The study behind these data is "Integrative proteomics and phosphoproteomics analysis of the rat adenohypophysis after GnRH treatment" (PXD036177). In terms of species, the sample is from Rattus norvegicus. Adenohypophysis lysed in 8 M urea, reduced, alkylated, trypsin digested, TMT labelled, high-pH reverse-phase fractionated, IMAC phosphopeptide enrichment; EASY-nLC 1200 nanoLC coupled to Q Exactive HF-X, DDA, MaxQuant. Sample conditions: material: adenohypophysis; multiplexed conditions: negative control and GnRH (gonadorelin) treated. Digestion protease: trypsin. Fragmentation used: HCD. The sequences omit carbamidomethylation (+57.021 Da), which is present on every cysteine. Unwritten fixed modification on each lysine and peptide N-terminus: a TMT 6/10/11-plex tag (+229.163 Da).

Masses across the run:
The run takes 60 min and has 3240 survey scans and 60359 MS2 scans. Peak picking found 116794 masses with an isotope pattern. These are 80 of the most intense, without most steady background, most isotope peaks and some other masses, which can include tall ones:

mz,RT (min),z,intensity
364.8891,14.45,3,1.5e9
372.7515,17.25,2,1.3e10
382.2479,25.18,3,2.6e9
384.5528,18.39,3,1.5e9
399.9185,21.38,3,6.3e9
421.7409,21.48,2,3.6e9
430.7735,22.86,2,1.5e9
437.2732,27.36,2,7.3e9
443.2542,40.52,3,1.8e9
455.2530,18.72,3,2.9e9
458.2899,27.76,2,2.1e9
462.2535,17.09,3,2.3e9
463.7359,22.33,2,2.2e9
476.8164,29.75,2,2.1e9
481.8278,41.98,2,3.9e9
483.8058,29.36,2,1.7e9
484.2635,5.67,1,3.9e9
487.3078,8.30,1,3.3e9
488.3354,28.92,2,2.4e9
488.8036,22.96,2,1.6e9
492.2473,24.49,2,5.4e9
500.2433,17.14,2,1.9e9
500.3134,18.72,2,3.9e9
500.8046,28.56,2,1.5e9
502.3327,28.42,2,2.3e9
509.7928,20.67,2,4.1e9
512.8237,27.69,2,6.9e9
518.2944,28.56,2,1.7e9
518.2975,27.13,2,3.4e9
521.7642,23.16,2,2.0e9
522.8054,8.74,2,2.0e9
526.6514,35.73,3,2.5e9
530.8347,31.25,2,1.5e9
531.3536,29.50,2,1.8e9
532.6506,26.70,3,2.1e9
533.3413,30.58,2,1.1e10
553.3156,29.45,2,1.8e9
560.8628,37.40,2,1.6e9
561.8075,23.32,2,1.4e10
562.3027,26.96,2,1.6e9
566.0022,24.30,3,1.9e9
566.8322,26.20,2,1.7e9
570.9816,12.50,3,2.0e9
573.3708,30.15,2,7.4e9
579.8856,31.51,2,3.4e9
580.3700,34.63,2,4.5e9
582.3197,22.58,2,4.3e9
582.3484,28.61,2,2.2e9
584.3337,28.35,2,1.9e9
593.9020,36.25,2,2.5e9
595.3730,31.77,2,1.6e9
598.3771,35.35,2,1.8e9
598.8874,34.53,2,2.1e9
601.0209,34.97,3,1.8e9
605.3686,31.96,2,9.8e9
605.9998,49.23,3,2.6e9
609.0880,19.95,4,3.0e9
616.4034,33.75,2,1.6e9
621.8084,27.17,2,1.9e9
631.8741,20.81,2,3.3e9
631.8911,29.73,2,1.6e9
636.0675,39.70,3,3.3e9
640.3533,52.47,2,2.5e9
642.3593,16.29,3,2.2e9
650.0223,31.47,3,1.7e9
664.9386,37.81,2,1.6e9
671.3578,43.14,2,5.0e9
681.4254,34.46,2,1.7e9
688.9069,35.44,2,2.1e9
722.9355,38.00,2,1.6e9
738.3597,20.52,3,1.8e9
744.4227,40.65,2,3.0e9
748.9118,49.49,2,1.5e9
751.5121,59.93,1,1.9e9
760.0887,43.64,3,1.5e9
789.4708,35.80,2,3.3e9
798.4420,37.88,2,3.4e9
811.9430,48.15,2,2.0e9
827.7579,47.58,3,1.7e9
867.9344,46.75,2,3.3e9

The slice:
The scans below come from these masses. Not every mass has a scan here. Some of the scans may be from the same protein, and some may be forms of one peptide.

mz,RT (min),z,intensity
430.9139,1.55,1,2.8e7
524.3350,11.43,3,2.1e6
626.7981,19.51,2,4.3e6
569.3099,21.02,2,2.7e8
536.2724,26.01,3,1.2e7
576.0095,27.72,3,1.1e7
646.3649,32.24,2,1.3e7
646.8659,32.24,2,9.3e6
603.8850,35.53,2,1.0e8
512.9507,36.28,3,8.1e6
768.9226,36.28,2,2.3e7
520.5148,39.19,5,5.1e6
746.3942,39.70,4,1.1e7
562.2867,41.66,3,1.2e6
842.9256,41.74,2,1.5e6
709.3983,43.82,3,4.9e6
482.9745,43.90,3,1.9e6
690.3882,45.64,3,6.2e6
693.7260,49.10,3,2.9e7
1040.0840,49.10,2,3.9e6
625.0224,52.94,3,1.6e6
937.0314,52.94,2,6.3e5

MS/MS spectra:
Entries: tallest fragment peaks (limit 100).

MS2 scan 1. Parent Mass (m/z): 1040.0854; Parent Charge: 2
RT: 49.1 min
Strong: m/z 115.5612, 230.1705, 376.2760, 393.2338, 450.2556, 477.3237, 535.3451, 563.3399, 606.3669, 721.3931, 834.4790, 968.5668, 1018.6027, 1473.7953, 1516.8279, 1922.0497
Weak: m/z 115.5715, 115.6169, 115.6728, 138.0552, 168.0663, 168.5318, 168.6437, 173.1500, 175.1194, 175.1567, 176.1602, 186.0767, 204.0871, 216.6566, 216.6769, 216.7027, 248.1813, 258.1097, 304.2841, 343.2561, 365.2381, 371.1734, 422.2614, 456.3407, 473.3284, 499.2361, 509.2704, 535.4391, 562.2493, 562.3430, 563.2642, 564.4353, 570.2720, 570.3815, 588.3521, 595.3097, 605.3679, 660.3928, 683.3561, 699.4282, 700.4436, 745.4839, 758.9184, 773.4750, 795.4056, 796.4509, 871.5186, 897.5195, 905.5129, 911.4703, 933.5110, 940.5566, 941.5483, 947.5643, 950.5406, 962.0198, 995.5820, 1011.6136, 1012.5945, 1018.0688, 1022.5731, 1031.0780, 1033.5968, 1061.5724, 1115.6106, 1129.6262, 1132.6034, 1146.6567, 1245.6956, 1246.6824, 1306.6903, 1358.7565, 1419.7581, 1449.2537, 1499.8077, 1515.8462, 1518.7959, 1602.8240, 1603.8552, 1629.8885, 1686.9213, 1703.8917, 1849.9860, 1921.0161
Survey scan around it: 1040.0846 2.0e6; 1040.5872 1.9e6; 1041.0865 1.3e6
Shortlist:
1. YGIPLCQAILDETK 99%
Protein: Annexin A1 (Anxa1, P07150)
Fragment assignments: tag ion = 230.1705 | a1 = 365.2381 | internal PLC = 371.1734 | y1 = 376.2760 | b1 = 393.2338 | a2 = 422.2614 | b2 = 450.2556 | y2 = 477.3237 | internal PLCQ = 499.2361 | a3 = 535.3451 | b3 = 563.3399 | internal PLCQA = 570.2720 | y3-H2O = 588.3521 | y3 = 606.3669 | b4 = 660.3928 | internal PLCQAI = 683.3561 | y4 = 721.3931 | a5 = 745.4839 | y11++ = 758.9184 | b5 = 773.4750 | y5 = 834.4790 | a6 = 905.5129 | b6 = 933.5110 | y6 = 947.5643 | y7 = 1018.6027 | parent-H2O++ = 1031.0780 | b7 = 1061.5724 | y8-NH3 = 1129.6262 | b8 = 1132.6034 | y8 = 1146.6567 | b9 = 1245.6956 | y9 = 1306.6903 | b11 = 1473.7953 | y11-NH3 = 1499.8077 | y11 = 1516.8279 | y13 = 1686.9213 | b13 = 1703.8917

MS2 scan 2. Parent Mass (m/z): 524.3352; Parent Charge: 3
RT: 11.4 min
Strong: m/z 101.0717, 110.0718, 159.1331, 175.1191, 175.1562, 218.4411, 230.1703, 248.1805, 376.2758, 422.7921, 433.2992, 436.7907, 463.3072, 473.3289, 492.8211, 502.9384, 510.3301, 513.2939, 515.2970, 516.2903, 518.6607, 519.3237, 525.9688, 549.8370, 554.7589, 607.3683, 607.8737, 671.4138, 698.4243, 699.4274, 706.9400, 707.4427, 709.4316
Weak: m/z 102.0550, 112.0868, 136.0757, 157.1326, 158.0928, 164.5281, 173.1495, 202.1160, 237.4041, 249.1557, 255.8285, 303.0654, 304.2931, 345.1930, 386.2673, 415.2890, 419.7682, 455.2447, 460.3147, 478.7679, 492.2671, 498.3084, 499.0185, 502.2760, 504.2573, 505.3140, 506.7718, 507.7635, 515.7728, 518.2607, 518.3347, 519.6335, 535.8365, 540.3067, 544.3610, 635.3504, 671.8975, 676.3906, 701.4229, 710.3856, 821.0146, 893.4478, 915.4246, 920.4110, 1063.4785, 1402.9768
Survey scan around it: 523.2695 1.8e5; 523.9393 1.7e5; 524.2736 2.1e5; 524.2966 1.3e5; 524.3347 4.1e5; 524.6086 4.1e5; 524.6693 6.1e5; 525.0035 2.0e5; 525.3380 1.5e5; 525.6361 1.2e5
Shortlist:
1. RKEPEPK 35%
2. something else 65%
Protein: Flap endonuclease 1 (Fen1, Q5XIP6), if the peptide is right
Fragment assignments: imm. E = 102.0550 | imm. R-NH3 = 112.0868 | tag ion = 230.1703 | y1 = 376.2758 | b1 = 386.2673 | b3++ = 436.7907 | y2 = 473.3289 | parent-H2O+++ = 518.3347 | parent-NH3+++ = 518.6607 | b5++ = 549.8370 | y4 = 699.4274

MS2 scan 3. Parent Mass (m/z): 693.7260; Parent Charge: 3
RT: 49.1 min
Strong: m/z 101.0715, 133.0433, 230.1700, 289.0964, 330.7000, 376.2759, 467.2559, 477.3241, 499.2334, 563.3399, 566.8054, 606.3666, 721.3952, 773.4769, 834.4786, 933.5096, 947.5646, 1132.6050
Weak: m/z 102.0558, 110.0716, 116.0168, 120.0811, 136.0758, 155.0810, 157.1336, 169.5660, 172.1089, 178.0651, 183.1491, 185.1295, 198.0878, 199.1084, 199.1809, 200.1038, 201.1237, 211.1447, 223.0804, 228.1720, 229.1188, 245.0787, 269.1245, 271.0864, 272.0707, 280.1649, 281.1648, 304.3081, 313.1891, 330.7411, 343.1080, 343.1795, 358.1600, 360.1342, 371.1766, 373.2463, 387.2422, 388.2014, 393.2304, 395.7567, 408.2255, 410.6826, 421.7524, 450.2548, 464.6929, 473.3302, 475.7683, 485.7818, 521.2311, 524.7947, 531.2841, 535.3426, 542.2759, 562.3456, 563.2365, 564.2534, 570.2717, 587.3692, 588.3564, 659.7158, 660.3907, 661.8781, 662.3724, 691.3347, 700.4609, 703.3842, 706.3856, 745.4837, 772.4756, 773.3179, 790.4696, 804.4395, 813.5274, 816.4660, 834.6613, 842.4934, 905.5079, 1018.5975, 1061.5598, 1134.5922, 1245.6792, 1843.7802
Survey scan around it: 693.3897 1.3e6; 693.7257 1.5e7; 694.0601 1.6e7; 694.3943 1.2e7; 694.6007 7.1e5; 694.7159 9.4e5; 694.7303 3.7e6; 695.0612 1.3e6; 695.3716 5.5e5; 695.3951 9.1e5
Same neutral mass as scan 1, in a different charge state and at about the same time. Recurring here: that scan's b9, y1, y2, y3, y4, y5, y6 and y7.
Shortlist:
1. YGIPLCQAILDETK 99%
Protein: Annexin A1 (Anxa1, P07150)
Fragment assignments: imm. Q = 101.0715 | imm. E = 102.0558 | imm. C(cam) = 133.0433 | imm. Y = 136.0758 | internal AI-CO = 157.1336 | internal QA-CO = 172.1089 | internal IP-CO = 183.1491 | internal AI = 185.1295 | internal QA = 200.1038 | internal LD-CO = 201.1237 | internal IP = 211.1447 | internal LD = 229.1188 | tag ion = 230.1700 | internal DE = 245.0787 | internal CQ = 289.0964 | internal QAI = 313.1891 | internal LDE = 358.1600 | internal CQA = 360.1342 | internal PLC = 371.1766 | y1 = 376.2759 | b1 = 393.2304 | b2 = 450.2548 | y2 = 477.3241 | internal PLCQ = 499.2334 | a3 = 535.3426 | b3 = 563.3399 | internal PLCQA = 570.2717 | y3-H2O = 588.3564 | y3 = 606.3666 | b4 = 660.3907 | y4-H2O = 703.3842 | y4 = 721.3952 | a5 = 745.4837 | b5 = 773.4769 | y5-H2O = 816.4660 | y5 = 834.4786 | a6 = 905.5079 | b6 = 933.5096 | y6 = 947.5646 | y7 = 1018.5975 | b7 = 1061.5598 | b8 = 1132.6050 | b9 = 1245.6792

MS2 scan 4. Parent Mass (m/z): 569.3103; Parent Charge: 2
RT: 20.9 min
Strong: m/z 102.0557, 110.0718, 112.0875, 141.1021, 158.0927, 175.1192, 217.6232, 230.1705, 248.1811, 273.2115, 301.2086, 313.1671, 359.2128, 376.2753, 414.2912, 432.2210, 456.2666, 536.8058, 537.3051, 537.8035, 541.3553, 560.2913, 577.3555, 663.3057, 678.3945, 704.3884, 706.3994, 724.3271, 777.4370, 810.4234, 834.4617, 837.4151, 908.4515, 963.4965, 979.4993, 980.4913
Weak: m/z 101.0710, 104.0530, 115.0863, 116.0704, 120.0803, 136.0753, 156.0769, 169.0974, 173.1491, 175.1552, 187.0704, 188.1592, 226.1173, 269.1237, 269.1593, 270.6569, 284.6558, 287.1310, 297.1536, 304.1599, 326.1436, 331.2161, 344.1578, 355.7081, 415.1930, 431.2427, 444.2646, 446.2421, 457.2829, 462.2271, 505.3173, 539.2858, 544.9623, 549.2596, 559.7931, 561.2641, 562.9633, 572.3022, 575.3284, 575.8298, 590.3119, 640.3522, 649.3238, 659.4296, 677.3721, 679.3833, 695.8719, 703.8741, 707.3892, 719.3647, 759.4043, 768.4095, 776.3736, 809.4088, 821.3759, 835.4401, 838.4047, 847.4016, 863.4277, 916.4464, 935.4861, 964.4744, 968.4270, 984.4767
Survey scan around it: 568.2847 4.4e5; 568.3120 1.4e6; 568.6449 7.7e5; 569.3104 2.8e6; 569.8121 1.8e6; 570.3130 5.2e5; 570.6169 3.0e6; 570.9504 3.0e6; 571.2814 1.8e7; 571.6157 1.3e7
Shortlist:
1. ALYEAGER 99%
Protein: Annexin A1 (Anxa1, P07150)
Fragment assignments: imm. E = 102.0557 | imm. R-NH3 = 112.0875 | imm. Y = 136.0753 | y1-NH3 = 158.0927 | y1 = 175.1192 | tag ion = 230.1705 | a1 = 273.2115 | b1 = 301.2086 | y2 = 304.1599 | y3-NH3 = 344.1578 | b2 = 414.2912 | y4-NH3 = 415.1930 | y4 = 432.2210 | y5 = 561.2641 | b3 = 577.3555 | b4 = 706.3994 | y6 = 724.3271 | b5 = 777.4370 | b6 = 834.4617 | y7 = 837.4151 | b7 = 963.4965

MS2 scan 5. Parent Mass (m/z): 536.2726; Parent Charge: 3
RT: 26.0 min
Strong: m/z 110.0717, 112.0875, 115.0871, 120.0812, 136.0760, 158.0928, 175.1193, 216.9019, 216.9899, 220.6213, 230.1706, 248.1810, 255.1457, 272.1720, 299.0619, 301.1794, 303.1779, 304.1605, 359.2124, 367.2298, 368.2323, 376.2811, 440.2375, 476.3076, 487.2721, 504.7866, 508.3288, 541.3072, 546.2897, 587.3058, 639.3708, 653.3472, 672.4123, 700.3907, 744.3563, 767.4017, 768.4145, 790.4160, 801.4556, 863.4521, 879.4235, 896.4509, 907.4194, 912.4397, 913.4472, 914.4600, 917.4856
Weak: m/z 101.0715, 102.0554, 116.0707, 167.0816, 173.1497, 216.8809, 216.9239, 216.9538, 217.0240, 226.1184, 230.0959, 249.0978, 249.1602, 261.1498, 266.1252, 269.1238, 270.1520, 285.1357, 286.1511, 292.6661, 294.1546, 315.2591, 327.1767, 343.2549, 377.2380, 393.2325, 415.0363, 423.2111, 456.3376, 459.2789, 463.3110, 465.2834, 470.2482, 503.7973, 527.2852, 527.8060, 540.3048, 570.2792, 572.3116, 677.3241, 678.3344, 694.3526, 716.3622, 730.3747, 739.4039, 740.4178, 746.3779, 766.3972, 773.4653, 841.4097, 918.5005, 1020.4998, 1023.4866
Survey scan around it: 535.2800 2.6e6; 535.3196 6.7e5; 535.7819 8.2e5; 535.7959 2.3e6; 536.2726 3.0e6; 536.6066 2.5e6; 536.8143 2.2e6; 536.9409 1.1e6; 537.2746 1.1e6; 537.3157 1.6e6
Shortlist:
1. EQPCYIFHQR 99%
Protein: Large ribosomal subunit protein mL37 (Mrpl37, Q6AXT0)
Fragment assignments: imm. Q = 101.0715 | imm. E = 102.0554 | imm. H = 110.0717 | imm. R-NH3 = 112.0875 | imm. F = 120.0812 | imm. Y = 136.0760 | y1-NH3 = 158.0928 | y1 = 175.1193 | y3++ = 220.6213 | internal QP = 226.1184 | tag ion = 230.1706 | internal HQ = 266.1252 | internal FH = 285.1357 | y2-NH3 = 286.1511 | y4++ = 294.1546 | y2 = 303.1779 | b1 = 359.2124 | y3-NH3 = 423.2111 | y3 = 440.2375 | a2 = 459.2789 | b2-NH3 = 470.2482 | b2 = 487.2721 | y4-NH3 = 570.2792 | y4 = 587.3058 | y5 = 700.3907 | a4 = 716.3622 | b4 = 744.3563 | y6 = 863.4521 | a5 = 879.4235 | b5 = 907.4194 | b6 = 1020.4998 | y7 = 1023.4866

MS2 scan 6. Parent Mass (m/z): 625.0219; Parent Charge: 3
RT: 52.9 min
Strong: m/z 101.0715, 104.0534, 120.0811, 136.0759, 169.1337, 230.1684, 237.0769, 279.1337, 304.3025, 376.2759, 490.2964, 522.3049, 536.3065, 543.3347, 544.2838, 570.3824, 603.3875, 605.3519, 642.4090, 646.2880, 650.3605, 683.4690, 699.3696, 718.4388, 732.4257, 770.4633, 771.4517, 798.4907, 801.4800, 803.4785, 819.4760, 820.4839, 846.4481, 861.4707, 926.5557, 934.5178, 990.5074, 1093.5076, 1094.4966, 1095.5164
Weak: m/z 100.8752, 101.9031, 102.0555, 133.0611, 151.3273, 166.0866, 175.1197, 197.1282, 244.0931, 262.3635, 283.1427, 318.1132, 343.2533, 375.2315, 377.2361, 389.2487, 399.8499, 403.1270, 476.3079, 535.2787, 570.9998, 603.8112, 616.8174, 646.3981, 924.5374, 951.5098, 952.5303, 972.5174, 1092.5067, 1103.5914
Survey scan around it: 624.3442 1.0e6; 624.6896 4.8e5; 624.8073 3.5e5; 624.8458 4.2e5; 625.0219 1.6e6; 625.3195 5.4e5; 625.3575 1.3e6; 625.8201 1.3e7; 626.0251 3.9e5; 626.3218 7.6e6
Shortlist:
1. AELVQLEEEITTLR 99%
Protein: TPD52 like 1 (Tpd52l1, A0A8I6G8U7)
Fragment assignments: imm. Q = 101.0715 | imm. E = 102.0555 | y1 = 175.1197 | tag ion = 230.1684 | y3 = 389.2487 | y4 = 490.2964 | b3 = 543.3347 | y5 = 603.3875 | b4 = 642.4090 | y6 = 732.4257 | b5 = 770.4633 | y7 = 861.4707 | y8-H2O = 972.5174 | y8 = 990.5074 | y9 = 1103.5914

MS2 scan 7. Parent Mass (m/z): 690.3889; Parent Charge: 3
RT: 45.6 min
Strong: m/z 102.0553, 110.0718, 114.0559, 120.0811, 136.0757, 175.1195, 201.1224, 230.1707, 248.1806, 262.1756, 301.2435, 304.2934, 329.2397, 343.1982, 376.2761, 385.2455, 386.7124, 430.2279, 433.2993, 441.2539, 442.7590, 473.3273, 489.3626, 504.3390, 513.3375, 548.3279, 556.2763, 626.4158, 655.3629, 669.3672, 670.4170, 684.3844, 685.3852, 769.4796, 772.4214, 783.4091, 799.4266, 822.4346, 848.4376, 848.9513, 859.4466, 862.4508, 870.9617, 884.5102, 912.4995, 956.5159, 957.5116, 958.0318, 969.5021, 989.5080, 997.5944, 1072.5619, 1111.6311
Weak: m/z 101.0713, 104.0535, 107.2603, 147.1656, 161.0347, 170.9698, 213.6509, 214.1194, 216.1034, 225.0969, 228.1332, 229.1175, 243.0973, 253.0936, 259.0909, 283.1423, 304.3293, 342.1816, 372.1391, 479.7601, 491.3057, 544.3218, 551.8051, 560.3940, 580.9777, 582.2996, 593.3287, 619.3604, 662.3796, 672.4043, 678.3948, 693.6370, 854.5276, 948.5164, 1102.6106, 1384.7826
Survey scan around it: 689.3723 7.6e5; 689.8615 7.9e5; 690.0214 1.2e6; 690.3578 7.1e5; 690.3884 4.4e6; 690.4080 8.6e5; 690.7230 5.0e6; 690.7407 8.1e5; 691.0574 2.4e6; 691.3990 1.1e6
Shortlist:
1. VPPFVDLNVSSHDGK 99%
Protein: ATP-dependent RNA helicase (Ddx18, Q5XHY0)
Fragment assignments: imm. H = 110.0718 | imm. F = 120.0811 | internal DL-CO = 201.1224 | internal NV = 214.1194 | internal SH = 225.0969 | internal LN = 228.1332 | internal DL = 229.1175 | tag ion = 230.1707 | internal HD = 253.0936 | a1 = 301.2435 | b1 = 329.2397 | internal PPF = 342.1816 | y4++ = 343.1982 | y1 = 376.2761 | y5++ = 386.7124 | y6++ = 430.2279 | y2 = 433.2993 | internal PPFV = 441.2539 | y7++ = 479.7601 | y3 = 548.3279 | internal PPFVD = 556.2763 | y14+++ = 580.9777 | y9++ = 593.3287 | internal PPFVDL = 669.3672 | b4 = 670.4170 | parent-H2O+++ = 684.3844 | y4 = 685.3852 | b5 = 769.4796 | y5 = 772.4214 | y13++ = 822.4346 | y6 = 859.4466 | y14-NH3++ = 862.4508 | y14++ = 870.9617 | b6 = 884.5102 | b7 = 997.5944 | y8 = 1072.5619 | b8 = 1111.6311 | b11 = 1384.7826

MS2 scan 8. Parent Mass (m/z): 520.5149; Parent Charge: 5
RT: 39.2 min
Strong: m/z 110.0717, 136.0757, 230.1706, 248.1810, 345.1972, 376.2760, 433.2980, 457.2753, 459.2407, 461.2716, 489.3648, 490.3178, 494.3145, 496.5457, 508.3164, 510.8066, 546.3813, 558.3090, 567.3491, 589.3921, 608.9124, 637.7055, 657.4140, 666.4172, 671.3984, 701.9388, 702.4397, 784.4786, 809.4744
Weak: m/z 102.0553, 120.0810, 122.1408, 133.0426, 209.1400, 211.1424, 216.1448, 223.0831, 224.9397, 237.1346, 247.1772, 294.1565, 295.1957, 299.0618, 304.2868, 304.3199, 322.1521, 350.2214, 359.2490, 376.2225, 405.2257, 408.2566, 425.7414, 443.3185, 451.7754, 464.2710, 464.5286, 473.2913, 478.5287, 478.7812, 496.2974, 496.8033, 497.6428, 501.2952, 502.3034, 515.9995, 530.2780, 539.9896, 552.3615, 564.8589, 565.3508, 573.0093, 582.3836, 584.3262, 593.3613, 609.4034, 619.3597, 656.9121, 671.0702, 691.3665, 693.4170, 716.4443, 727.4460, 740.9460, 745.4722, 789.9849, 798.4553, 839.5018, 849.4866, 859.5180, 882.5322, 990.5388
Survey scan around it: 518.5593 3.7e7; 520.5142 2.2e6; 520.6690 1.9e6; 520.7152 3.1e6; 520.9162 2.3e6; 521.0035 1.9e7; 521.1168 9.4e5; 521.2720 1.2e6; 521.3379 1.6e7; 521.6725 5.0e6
Shortlist:
1. NDVILHVLPLHHVHGVVNK 98%
Protein: Acyl-CoA synthetase family member 3 (Acsf3, D3ZUX7)
Fragment assignments: imm. H = 110.0717 | tag ion = 230.1706 | internal VHG = 294.1565 | y3++ = 295.1957 | internal LHV = 350.2214 | y1-NH3 = 359.2490 | y1 = 376.2760 | b2 = 459.2407 | b6++ = 461.2716 | y2-NH3 = 473.2913 | y2 = 490.3178 | b7++ = 510.8066 | b12+++ = 539.9896 | b3 = 558.3090 | b8++ = 567.3491 | b13+++ = 573.0093 | y3 = 589.3921 | b15+++ = 637.7055 | b4 = 671.3984 | b11++ = 740.9460 | y5 = 745.4722 | b5 = 784.4786 | y12++ = 789.9849 | b12++ = 809.4744 | y13++ = 839.5018 | y6 = 882.5322

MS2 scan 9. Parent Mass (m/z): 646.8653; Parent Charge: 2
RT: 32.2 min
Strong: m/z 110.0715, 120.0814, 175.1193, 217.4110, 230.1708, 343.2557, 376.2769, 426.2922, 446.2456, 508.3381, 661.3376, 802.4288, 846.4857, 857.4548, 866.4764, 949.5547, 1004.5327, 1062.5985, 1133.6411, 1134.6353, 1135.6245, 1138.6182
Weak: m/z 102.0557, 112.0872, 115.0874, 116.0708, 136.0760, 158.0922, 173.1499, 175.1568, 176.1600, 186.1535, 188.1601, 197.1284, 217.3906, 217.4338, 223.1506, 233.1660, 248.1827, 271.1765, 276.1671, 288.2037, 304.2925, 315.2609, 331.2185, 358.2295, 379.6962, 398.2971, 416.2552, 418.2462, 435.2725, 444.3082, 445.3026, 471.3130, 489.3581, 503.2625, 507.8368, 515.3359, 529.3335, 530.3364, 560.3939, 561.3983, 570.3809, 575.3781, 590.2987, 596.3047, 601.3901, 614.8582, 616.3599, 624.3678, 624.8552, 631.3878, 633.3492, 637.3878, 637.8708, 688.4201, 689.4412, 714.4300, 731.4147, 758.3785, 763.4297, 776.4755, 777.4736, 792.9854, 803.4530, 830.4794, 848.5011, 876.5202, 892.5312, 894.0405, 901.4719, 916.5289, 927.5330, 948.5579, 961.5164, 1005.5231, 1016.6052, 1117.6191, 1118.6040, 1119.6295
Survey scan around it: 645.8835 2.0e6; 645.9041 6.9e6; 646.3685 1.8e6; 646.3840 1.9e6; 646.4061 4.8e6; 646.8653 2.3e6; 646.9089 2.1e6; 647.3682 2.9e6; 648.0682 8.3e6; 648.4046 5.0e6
Shortlist:
1. TDGSAPVFIR isolated at M+1 99%
Protein: Acyl-CoA synthetase family member 3 (Acsf3, D3ZUX7)
Fragment assignments: imm. R-NH3 = 112.0872 | imm. F = 120.0814 | y1-NH3 = 158.0922 | y1 = 175.1193 | tag ion = 230.1708 | y2-NH3 = 271.1765 | y2 = 288.2037 | b1 = 331.2185 | a2 = 418.2462 | y3 = 435.2725 | b2 = 446.2456 | b3 = 503.2625 | b4 = 590.2987 | y5 = 631.3878 | b5 = 661.3376 | y8 = 846.4857 | b7 = 857.4548 | y9 = 961.5164 | b8 = 1004.5327 | b9 = 1117.6191

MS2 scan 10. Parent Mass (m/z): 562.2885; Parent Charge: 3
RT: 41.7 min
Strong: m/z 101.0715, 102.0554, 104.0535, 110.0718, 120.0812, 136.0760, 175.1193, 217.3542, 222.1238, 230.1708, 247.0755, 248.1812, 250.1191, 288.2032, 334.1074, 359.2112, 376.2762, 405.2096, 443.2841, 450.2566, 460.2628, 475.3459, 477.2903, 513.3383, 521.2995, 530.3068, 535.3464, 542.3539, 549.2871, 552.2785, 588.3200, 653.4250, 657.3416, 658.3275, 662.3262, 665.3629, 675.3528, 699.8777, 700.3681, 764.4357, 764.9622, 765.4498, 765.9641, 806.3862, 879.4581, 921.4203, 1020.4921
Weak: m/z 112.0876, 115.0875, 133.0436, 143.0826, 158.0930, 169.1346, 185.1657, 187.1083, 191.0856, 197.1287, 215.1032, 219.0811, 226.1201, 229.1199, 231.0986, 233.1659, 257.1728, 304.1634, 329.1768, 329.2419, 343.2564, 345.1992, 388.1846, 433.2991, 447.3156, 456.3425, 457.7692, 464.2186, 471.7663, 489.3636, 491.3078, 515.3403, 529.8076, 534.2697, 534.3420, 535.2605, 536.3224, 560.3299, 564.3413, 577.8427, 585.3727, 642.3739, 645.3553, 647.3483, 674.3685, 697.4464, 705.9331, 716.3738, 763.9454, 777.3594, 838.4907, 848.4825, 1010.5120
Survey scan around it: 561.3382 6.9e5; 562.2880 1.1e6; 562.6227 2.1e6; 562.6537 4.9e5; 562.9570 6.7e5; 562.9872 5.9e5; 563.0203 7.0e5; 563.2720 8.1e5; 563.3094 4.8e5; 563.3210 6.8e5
Shortlist:
1. ETQSMDVIFTER 99%
Protein: Intraflagellar transport 74 homolog (Chlamydomonas) (Ift74, F7FIM8)
Fragment assignments: imm. Q = 101.0715 | imm. E = 102.0554 | imm. M = 104.0535 | imm. R-NH3 = 112.0876 | imm. F = 120.0812 | y1-NH3 = 158.0930 | y1 = 175.1193 | internal DV-CO = 187.1083 | internal SM-CO = 191.0856 | internal DV = 215.1032 | internal SM = 219.0811 | tag ion = 230.1708 | internal TE = 231.0986 | internal MD = 247.0755 | y2 = 304.1634 | internal SMD = 334.1074 | b1 = 359.2112 | y3-NH3 = 388.1846 | y3 = 405.2096 | b2 = 460.2628 | y4-H2O = 534.2697 | y4 = 552.2785 | a3 = 560.3299 | b3 = 588.3200 | y5-H2O = 647.3483 | b4-H2O = 657.3416 | b4-NH3 = 658.3275 | y5 = 665.3629 | b4 = 675.3528 | y6 = 764.4357 | b5 = 806.3862 | y7 = 879.4581 | b6 = 921.4203 | b7 = 1020.4921

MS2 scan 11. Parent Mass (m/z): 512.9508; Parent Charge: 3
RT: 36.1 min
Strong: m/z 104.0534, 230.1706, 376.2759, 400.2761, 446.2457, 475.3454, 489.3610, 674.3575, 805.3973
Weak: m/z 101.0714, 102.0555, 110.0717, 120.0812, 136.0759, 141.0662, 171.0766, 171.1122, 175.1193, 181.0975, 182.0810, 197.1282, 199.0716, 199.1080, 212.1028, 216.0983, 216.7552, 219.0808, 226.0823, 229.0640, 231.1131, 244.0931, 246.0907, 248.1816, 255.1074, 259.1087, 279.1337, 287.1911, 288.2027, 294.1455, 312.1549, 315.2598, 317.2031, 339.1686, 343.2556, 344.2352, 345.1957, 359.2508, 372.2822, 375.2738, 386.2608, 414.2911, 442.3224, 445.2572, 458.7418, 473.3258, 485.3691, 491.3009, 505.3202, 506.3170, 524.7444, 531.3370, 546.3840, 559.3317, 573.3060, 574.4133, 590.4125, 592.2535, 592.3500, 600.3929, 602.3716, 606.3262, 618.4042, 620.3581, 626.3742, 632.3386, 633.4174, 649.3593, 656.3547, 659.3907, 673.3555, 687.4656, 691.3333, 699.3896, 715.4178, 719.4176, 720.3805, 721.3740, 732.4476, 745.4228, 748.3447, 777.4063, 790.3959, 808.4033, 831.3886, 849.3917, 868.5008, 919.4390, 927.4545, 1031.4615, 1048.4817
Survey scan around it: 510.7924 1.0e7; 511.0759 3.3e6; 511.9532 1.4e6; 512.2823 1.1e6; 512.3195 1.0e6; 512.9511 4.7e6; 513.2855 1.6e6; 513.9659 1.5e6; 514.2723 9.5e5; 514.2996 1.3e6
Shortlist:
1. SEIDMNEIK 99%
Protein: Annexin A1 (Anxa1, P07150)
Fragment assignments: imm. E = 102.0555 | imm. M = 104.0534 | internal NE-CO = 216.0983 | internal NE-H2O = 226.0823 | tag ion = 230.1706 | internal NE = 244.0931 | internal MN = 246.0907 | b1 = 317.2031 | y1-NH3 = 359.2508 | y1 = 376.2759 | b2 = 446.2457 | y2 = 489.3610 | a3 = 531.3370 | b3 = 559.3317 | y3-H2O = 600.3929 | y3 = 618.4042 | b4 = 674.3575 | y4-NH3 = 715.4178 | y4 = 732.4476 | a5 = 777.4063 | b5 = 805.3973 | b6 = 919.4390 | b7-NH3 = 1031.4615 | b7 = 1048.4817

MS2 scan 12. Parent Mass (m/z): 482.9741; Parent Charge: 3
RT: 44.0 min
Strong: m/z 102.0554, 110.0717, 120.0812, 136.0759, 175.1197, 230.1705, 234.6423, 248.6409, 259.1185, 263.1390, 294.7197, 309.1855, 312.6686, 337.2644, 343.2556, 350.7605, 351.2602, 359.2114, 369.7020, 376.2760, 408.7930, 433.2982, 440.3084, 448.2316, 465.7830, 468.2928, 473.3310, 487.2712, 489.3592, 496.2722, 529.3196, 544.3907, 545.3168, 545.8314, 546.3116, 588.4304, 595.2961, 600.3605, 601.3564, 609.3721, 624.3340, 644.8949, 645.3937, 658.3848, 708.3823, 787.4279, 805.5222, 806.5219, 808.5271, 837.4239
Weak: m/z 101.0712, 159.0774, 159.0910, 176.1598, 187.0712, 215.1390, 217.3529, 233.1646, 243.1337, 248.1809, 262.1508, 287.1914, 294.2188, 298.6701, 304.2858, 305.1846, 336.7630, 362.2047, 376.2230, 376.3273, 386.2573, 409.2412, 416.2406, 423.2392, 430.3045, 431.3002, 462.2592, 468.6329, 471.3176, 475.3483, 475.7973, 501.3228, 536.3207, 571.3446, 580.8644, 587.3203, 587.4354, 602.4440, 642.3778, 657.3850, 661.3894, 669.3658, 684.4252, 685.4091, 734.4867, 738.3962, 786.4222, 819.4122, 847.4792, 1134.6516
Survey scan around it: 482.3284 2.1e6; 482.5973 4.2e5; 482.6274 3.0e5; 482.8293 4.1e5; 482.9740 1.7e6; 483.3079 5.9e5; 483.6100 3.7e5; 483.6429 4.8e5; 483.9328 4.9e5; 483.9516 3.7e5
Shortlist:
1. GRTSVDIIK 90%
Protein: Acyl-CoA synthetase family member 3 (Acsf3, D3ZUX7)
Fragment assignments: tag ion = 230.1705 | b1 = 287.1914 | y1 = 376.2760 | b6++ = 423.2392 | y2 = 489.3592 | b8++ = 536.3207 | y8++ = 580.8644 | y3 = 602.4440
Further peaks fit a co-eluting peptide: EHLELFWSR (3+, m/z 482.60): y1 = 175.1197 | y2 = 262.1508 | y3 = 448.2316 | b2 = 496.2722 | y4 = 595.2961 | y5 = 708.3823 | b4 = 738.3962 | y6 = 837.4239

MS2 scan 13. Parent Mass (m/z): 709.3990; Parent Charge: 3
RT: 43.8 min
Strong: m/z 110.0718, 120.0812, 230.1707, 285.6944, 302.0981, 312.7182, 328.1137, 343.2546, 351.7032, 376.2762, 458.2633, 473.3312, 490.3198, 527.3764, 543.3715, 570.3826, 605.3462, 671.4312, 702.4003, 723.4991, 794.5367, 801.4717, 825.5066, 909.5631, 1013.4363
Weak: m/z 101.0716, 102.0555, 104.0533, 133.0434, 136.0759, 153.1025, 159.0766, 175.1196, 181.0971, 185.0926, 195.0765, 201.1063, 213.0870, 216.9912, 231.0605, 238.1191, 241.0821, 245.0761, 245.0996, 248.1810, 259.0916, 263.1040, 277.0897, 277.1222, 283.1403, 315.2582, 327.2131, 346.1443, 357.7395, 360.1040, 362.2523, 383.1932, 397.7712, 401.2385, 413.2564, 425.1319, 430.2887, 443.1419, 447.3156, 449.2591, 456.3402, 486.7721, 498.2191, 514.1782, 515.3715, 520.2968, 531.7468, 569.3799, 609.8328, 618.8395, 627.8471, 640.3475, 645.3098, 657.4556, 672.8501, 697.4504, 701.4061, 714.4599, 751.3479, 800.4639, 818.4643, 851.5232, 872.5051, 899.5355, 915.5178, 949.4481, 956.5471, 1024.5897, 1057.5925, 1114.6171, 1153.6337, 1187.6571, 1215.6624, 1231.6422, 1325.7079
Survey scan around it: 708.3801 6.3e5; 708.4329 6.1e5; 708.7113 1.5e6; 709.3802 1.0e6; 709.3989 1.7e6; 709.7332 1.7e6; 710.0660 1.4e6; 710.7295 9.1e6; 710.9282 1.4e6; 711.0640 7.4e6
Shortlist:
1. LIAPVADDETAVPN[Deamidated]NK 95%
Protein: L-lactate dehydrogenase B chain (Ldhb, P42123)
Fragment assignments: imm. E = 102.0555 | tag ion = 230.1707 | internal ADD = 302.0981 | a1 = 315.2582 | b1 = 343.2546 | y4++ = 351.7032 | internal DDE = 360.1040 | y1 = 376.2762 | internal PVAD = 383.1932 | y5++ = 401.2385 | b2 = 456.3402 | y2 = 490.3198 | internal PVADD = 498.2191 | b3 = 527.3764 | y3 = 605.3462 | y4 = 702.4003 | b5 = 723.4991 | b6 = 794.5367 | y5 = 801.4717 | y6 = 872.5051 | b7 = 909.5631 | b8 = 1024.5897 | b9 = 1153.6337 | b11 = 1325.7079

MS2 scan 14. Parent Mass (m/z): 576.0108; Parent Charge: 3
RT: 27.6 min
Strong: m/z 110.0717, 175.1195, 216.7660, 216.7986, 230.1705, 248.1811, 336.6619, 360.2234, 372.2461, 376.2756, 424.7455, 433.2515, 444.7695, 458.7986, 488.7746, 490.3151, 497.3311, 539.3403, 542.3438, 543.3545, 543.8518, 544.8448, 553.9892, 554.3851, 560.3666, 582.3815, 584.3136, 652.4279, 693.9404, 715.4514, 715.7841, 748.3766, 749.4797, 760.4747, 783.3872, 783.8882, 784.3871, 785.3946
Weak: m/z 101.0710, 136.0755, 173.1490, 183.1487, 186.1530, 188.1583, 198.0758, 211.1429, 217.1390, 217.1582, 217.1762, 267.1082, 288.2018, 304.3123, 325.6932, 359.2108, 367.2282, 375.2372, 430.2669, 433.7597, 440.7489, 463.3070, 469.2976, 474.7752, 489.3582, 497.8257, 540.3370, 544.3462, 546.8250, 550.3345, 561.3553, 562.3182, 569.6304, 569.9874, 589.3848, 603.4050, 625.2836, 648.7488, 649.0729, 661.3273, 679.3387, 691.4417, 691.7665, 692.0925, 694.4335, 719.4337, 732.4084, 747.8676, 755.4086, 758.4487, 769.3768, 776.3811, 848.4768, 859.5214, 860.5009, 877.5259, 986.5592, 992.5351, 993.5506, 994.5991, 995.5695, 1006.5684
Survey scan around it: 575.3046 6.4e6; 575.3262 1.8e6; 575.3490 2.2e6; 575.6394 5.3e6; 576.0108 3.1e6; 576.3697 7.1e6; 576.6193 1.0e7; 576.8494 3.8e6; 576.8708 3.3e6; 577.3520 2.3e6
Shortlist:
1. AAPIHEQPLYK isolated at M+1 99%
Protein: Large ribosomal subunit protein mL37 (Mrpl37, Q6AXT0)
Fragment assignments: imm. Q = 101.0710 | imm. H = 110.0717 | imm. Y = 136.0755 | tag ion = 230.1705 | b5++ = 360.2234 | b2 = 372.2461 | y4++ = 375.2372 | y1 = 376.2756 | b6++ = 424.7455 | b3 = 469.2976 | b7++ = 488.7746 | y2 = 539.3403 | a4 = 554.3851 | b4 = 582.3815 | y3 = 652.4279 | a5 = 691.4417 | b5 = 719.4337 | y4 = 749.4797 | b6 = 848.4768 | y5-NH3 = 860.5009 | y5 = 877.5259 | y6 = 1006.5684

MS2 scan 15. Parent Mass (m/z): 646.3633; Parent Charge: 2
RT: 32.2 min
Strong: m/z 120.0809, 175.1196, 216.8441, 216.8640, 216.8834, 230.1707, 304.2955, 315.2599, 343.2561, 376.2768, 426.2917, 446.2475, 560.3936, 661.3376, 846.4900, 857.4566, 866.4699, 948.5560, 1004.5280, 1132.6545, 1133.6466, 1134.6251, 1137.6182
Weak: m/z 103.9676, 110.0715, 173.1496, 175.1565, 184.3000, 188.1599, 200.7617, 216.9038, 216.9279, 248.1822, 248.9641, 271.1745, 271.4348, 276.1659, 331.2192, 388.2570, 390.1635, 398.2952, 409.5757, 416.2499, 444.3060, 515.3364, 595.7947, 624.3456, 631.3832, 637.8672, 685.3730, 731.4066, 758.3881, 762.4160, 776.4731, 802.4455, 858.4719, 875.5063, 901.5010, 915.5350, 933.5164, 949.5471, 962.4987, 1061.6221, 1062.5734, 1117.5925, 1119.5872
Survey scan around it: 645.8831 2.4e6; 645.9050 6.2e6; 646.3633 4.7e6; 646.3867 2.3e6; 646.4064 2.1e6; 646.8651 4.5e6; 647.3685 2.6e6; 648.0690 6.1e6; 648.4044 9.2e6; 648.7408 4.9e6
Shortlist:
1. TDGSAPVFIR 98%
Protein: Acyl-CoA synthetase family member 3 (Acsf3, D3ZUX7)
Fragment assignments: imm. F = 120.0809 | y1 = 175.1196 | tag ion = 230.1707 | y2-NH3 = 271.1745 | b1 = 331.2192 | b2 = 446.2475 | y5 = 631.3832 | b5 = 661.3376 | b6 = 758.3881 | y8 = 846.4900 | b7 = 857.4566 | b8 = 1004.5280 | b9 = 1117.5925

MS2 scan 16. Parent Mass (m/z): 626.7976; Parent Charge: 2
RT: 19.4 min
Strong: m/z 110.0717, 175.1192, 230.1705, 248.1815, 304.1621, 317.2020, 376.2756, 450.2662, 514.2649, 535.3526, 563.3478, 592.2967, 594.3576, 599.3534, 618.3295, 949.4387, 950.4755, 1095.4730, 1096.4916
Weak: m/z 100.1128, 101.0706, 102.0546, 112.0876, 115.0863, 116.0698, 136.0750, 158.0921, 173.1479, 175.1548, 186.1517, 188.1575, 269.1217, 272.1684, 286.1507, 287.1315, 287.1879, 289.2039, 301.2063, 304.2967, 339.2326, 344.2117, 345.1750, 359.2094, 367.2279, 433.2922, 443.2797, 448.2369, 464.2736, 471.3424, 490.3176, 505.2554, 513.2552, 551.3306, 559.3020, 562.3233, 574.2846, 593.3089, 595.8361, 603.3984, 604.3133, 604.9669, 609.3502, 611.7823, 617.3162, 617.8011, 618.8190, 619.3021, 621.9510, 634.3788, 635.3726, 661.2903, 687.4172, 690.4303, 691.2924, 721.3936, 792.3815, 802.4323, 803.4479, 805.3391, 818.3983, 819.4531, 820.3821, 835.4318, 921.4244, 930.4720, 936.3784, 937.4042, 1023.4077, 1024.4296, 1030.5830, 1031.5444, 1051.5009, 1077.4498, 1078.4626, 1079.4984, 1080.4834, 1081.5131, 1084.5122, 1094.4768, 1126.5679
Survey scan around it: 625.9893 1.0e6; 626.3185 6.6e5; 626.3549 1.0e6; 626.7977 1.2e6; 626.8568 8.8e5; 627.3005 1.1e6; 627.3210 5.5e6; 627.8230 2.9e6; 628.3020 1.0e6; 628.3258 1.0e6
Shortlist:
1. SMGSPMEER 99%
Protein: Intraflagellar transport 74 homolog (Chlamydomonas) (Ift74, F7FIM8)
Fragment assignments: imm. E = 102.0546 | y1-NH3 = 158.0921 | y1 = 175.1192 | y2-H2O = 286.1507 | y2-NH3 = 287.1315 | a1 = 289.2039 | y2 = 304.1621 | b1 = 317.2020 | b2 = 448.2369 | b3 = 505.2554 | b4-H2O = 574.2846 | b4 = 592.2967 | parent-H2O++ = 617.8011 | y5 = 661.2903 | a6 = 792.3815 | y7 = 805.3391 | b6 = 820.3821 | a7 = 921.4244 | y8 = 936.3784 | b7 = 949.4387 | b8 = 1078.4626

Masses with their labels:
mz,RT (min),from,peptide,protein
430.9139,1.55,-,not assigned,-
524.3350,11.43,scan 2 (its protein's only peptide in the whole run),RKEPEPK (only a guess),"Fen1, if the peptide is right (rests on one peptide)"
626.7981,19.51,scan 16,SMGSPMEER,Ift74
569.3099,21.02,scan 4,ALYEAGER,Anxa1
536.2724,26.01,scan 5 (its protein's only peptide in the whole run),EQPCYIFHQR,Mrpl37 (rests on one peptide)
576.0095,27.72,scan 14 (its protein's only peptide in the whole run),AAPIHEQPLYK isolated at M+1,Mrpl37 (rests on one peptide)
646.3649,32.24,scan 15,TDGSAPVFIR,Acsf3
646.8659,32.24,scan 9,TDGSAPVFIR isolated at M+1,Acsf3
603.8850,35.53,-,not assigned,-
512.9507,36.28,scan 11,SEIDMNEIK,Anxa1
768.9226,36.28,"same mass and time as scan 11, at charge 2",SEIDMNEIK,Anxa1
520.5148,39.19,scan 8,NDVILHVLPLHHVHGVVNK,Acsf3
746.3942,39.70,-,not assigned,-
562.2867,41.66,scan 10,ETQSMDVIFTER,Ift74
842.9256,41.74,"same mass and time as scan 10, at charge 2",ETQSMDVIFTER,Ift74
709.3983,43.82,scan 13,LIAPVADDETAVPN[Deamidated]NK,Ldhb
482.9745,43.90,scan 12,GRTSVDIIK,Acsf3
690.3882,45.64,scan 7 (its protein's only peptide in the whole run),VPPFVDLNVSSHDGK,Ddx18 (rests on one peptide)
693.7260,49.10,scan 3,YGIPLCQAILDETK,Anxa1
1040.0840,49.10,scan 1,YGIPLCQAILDETK,Anxa1
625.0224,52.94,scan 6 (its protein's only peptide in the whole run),AELVQLEEEITTLR,Tpd52l1 (rests on one peptide)
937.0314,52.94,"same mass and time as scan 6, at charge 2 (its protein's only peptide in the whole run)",AELVQLEEEITTLR,Tpd52l1 (rests on one peptide)

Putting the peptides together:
- Scans 1, 3, 4 and 11: 3 peptides of Annexin A1 (Anxa1, P07150). These scans cover residues 205-212, 304-312 and 319-332 of its 346 residues.
- Scans 5 and 14: 2 peptides of Large ribosomal subunit protein mL37 (Mrpl37, Q6AXT0). These scans cover residues 90-110 of its 423 residues.
- Scans 8, 9, 12 and 15: 3 peptides of Acyl-CoA synthetase family member 3 (Acsf3, D3ZUX7). These scans cover residues 123-132, 318-336 and 551-559 of its 666 residues.
- Scans 10 and 16: 2 peptides of Intraflagellar transport 74 homolog (Chlamydomonas) (Ift74, F7FIM8). These scans cover residues 183-194 and 297-305 of its 600 residues.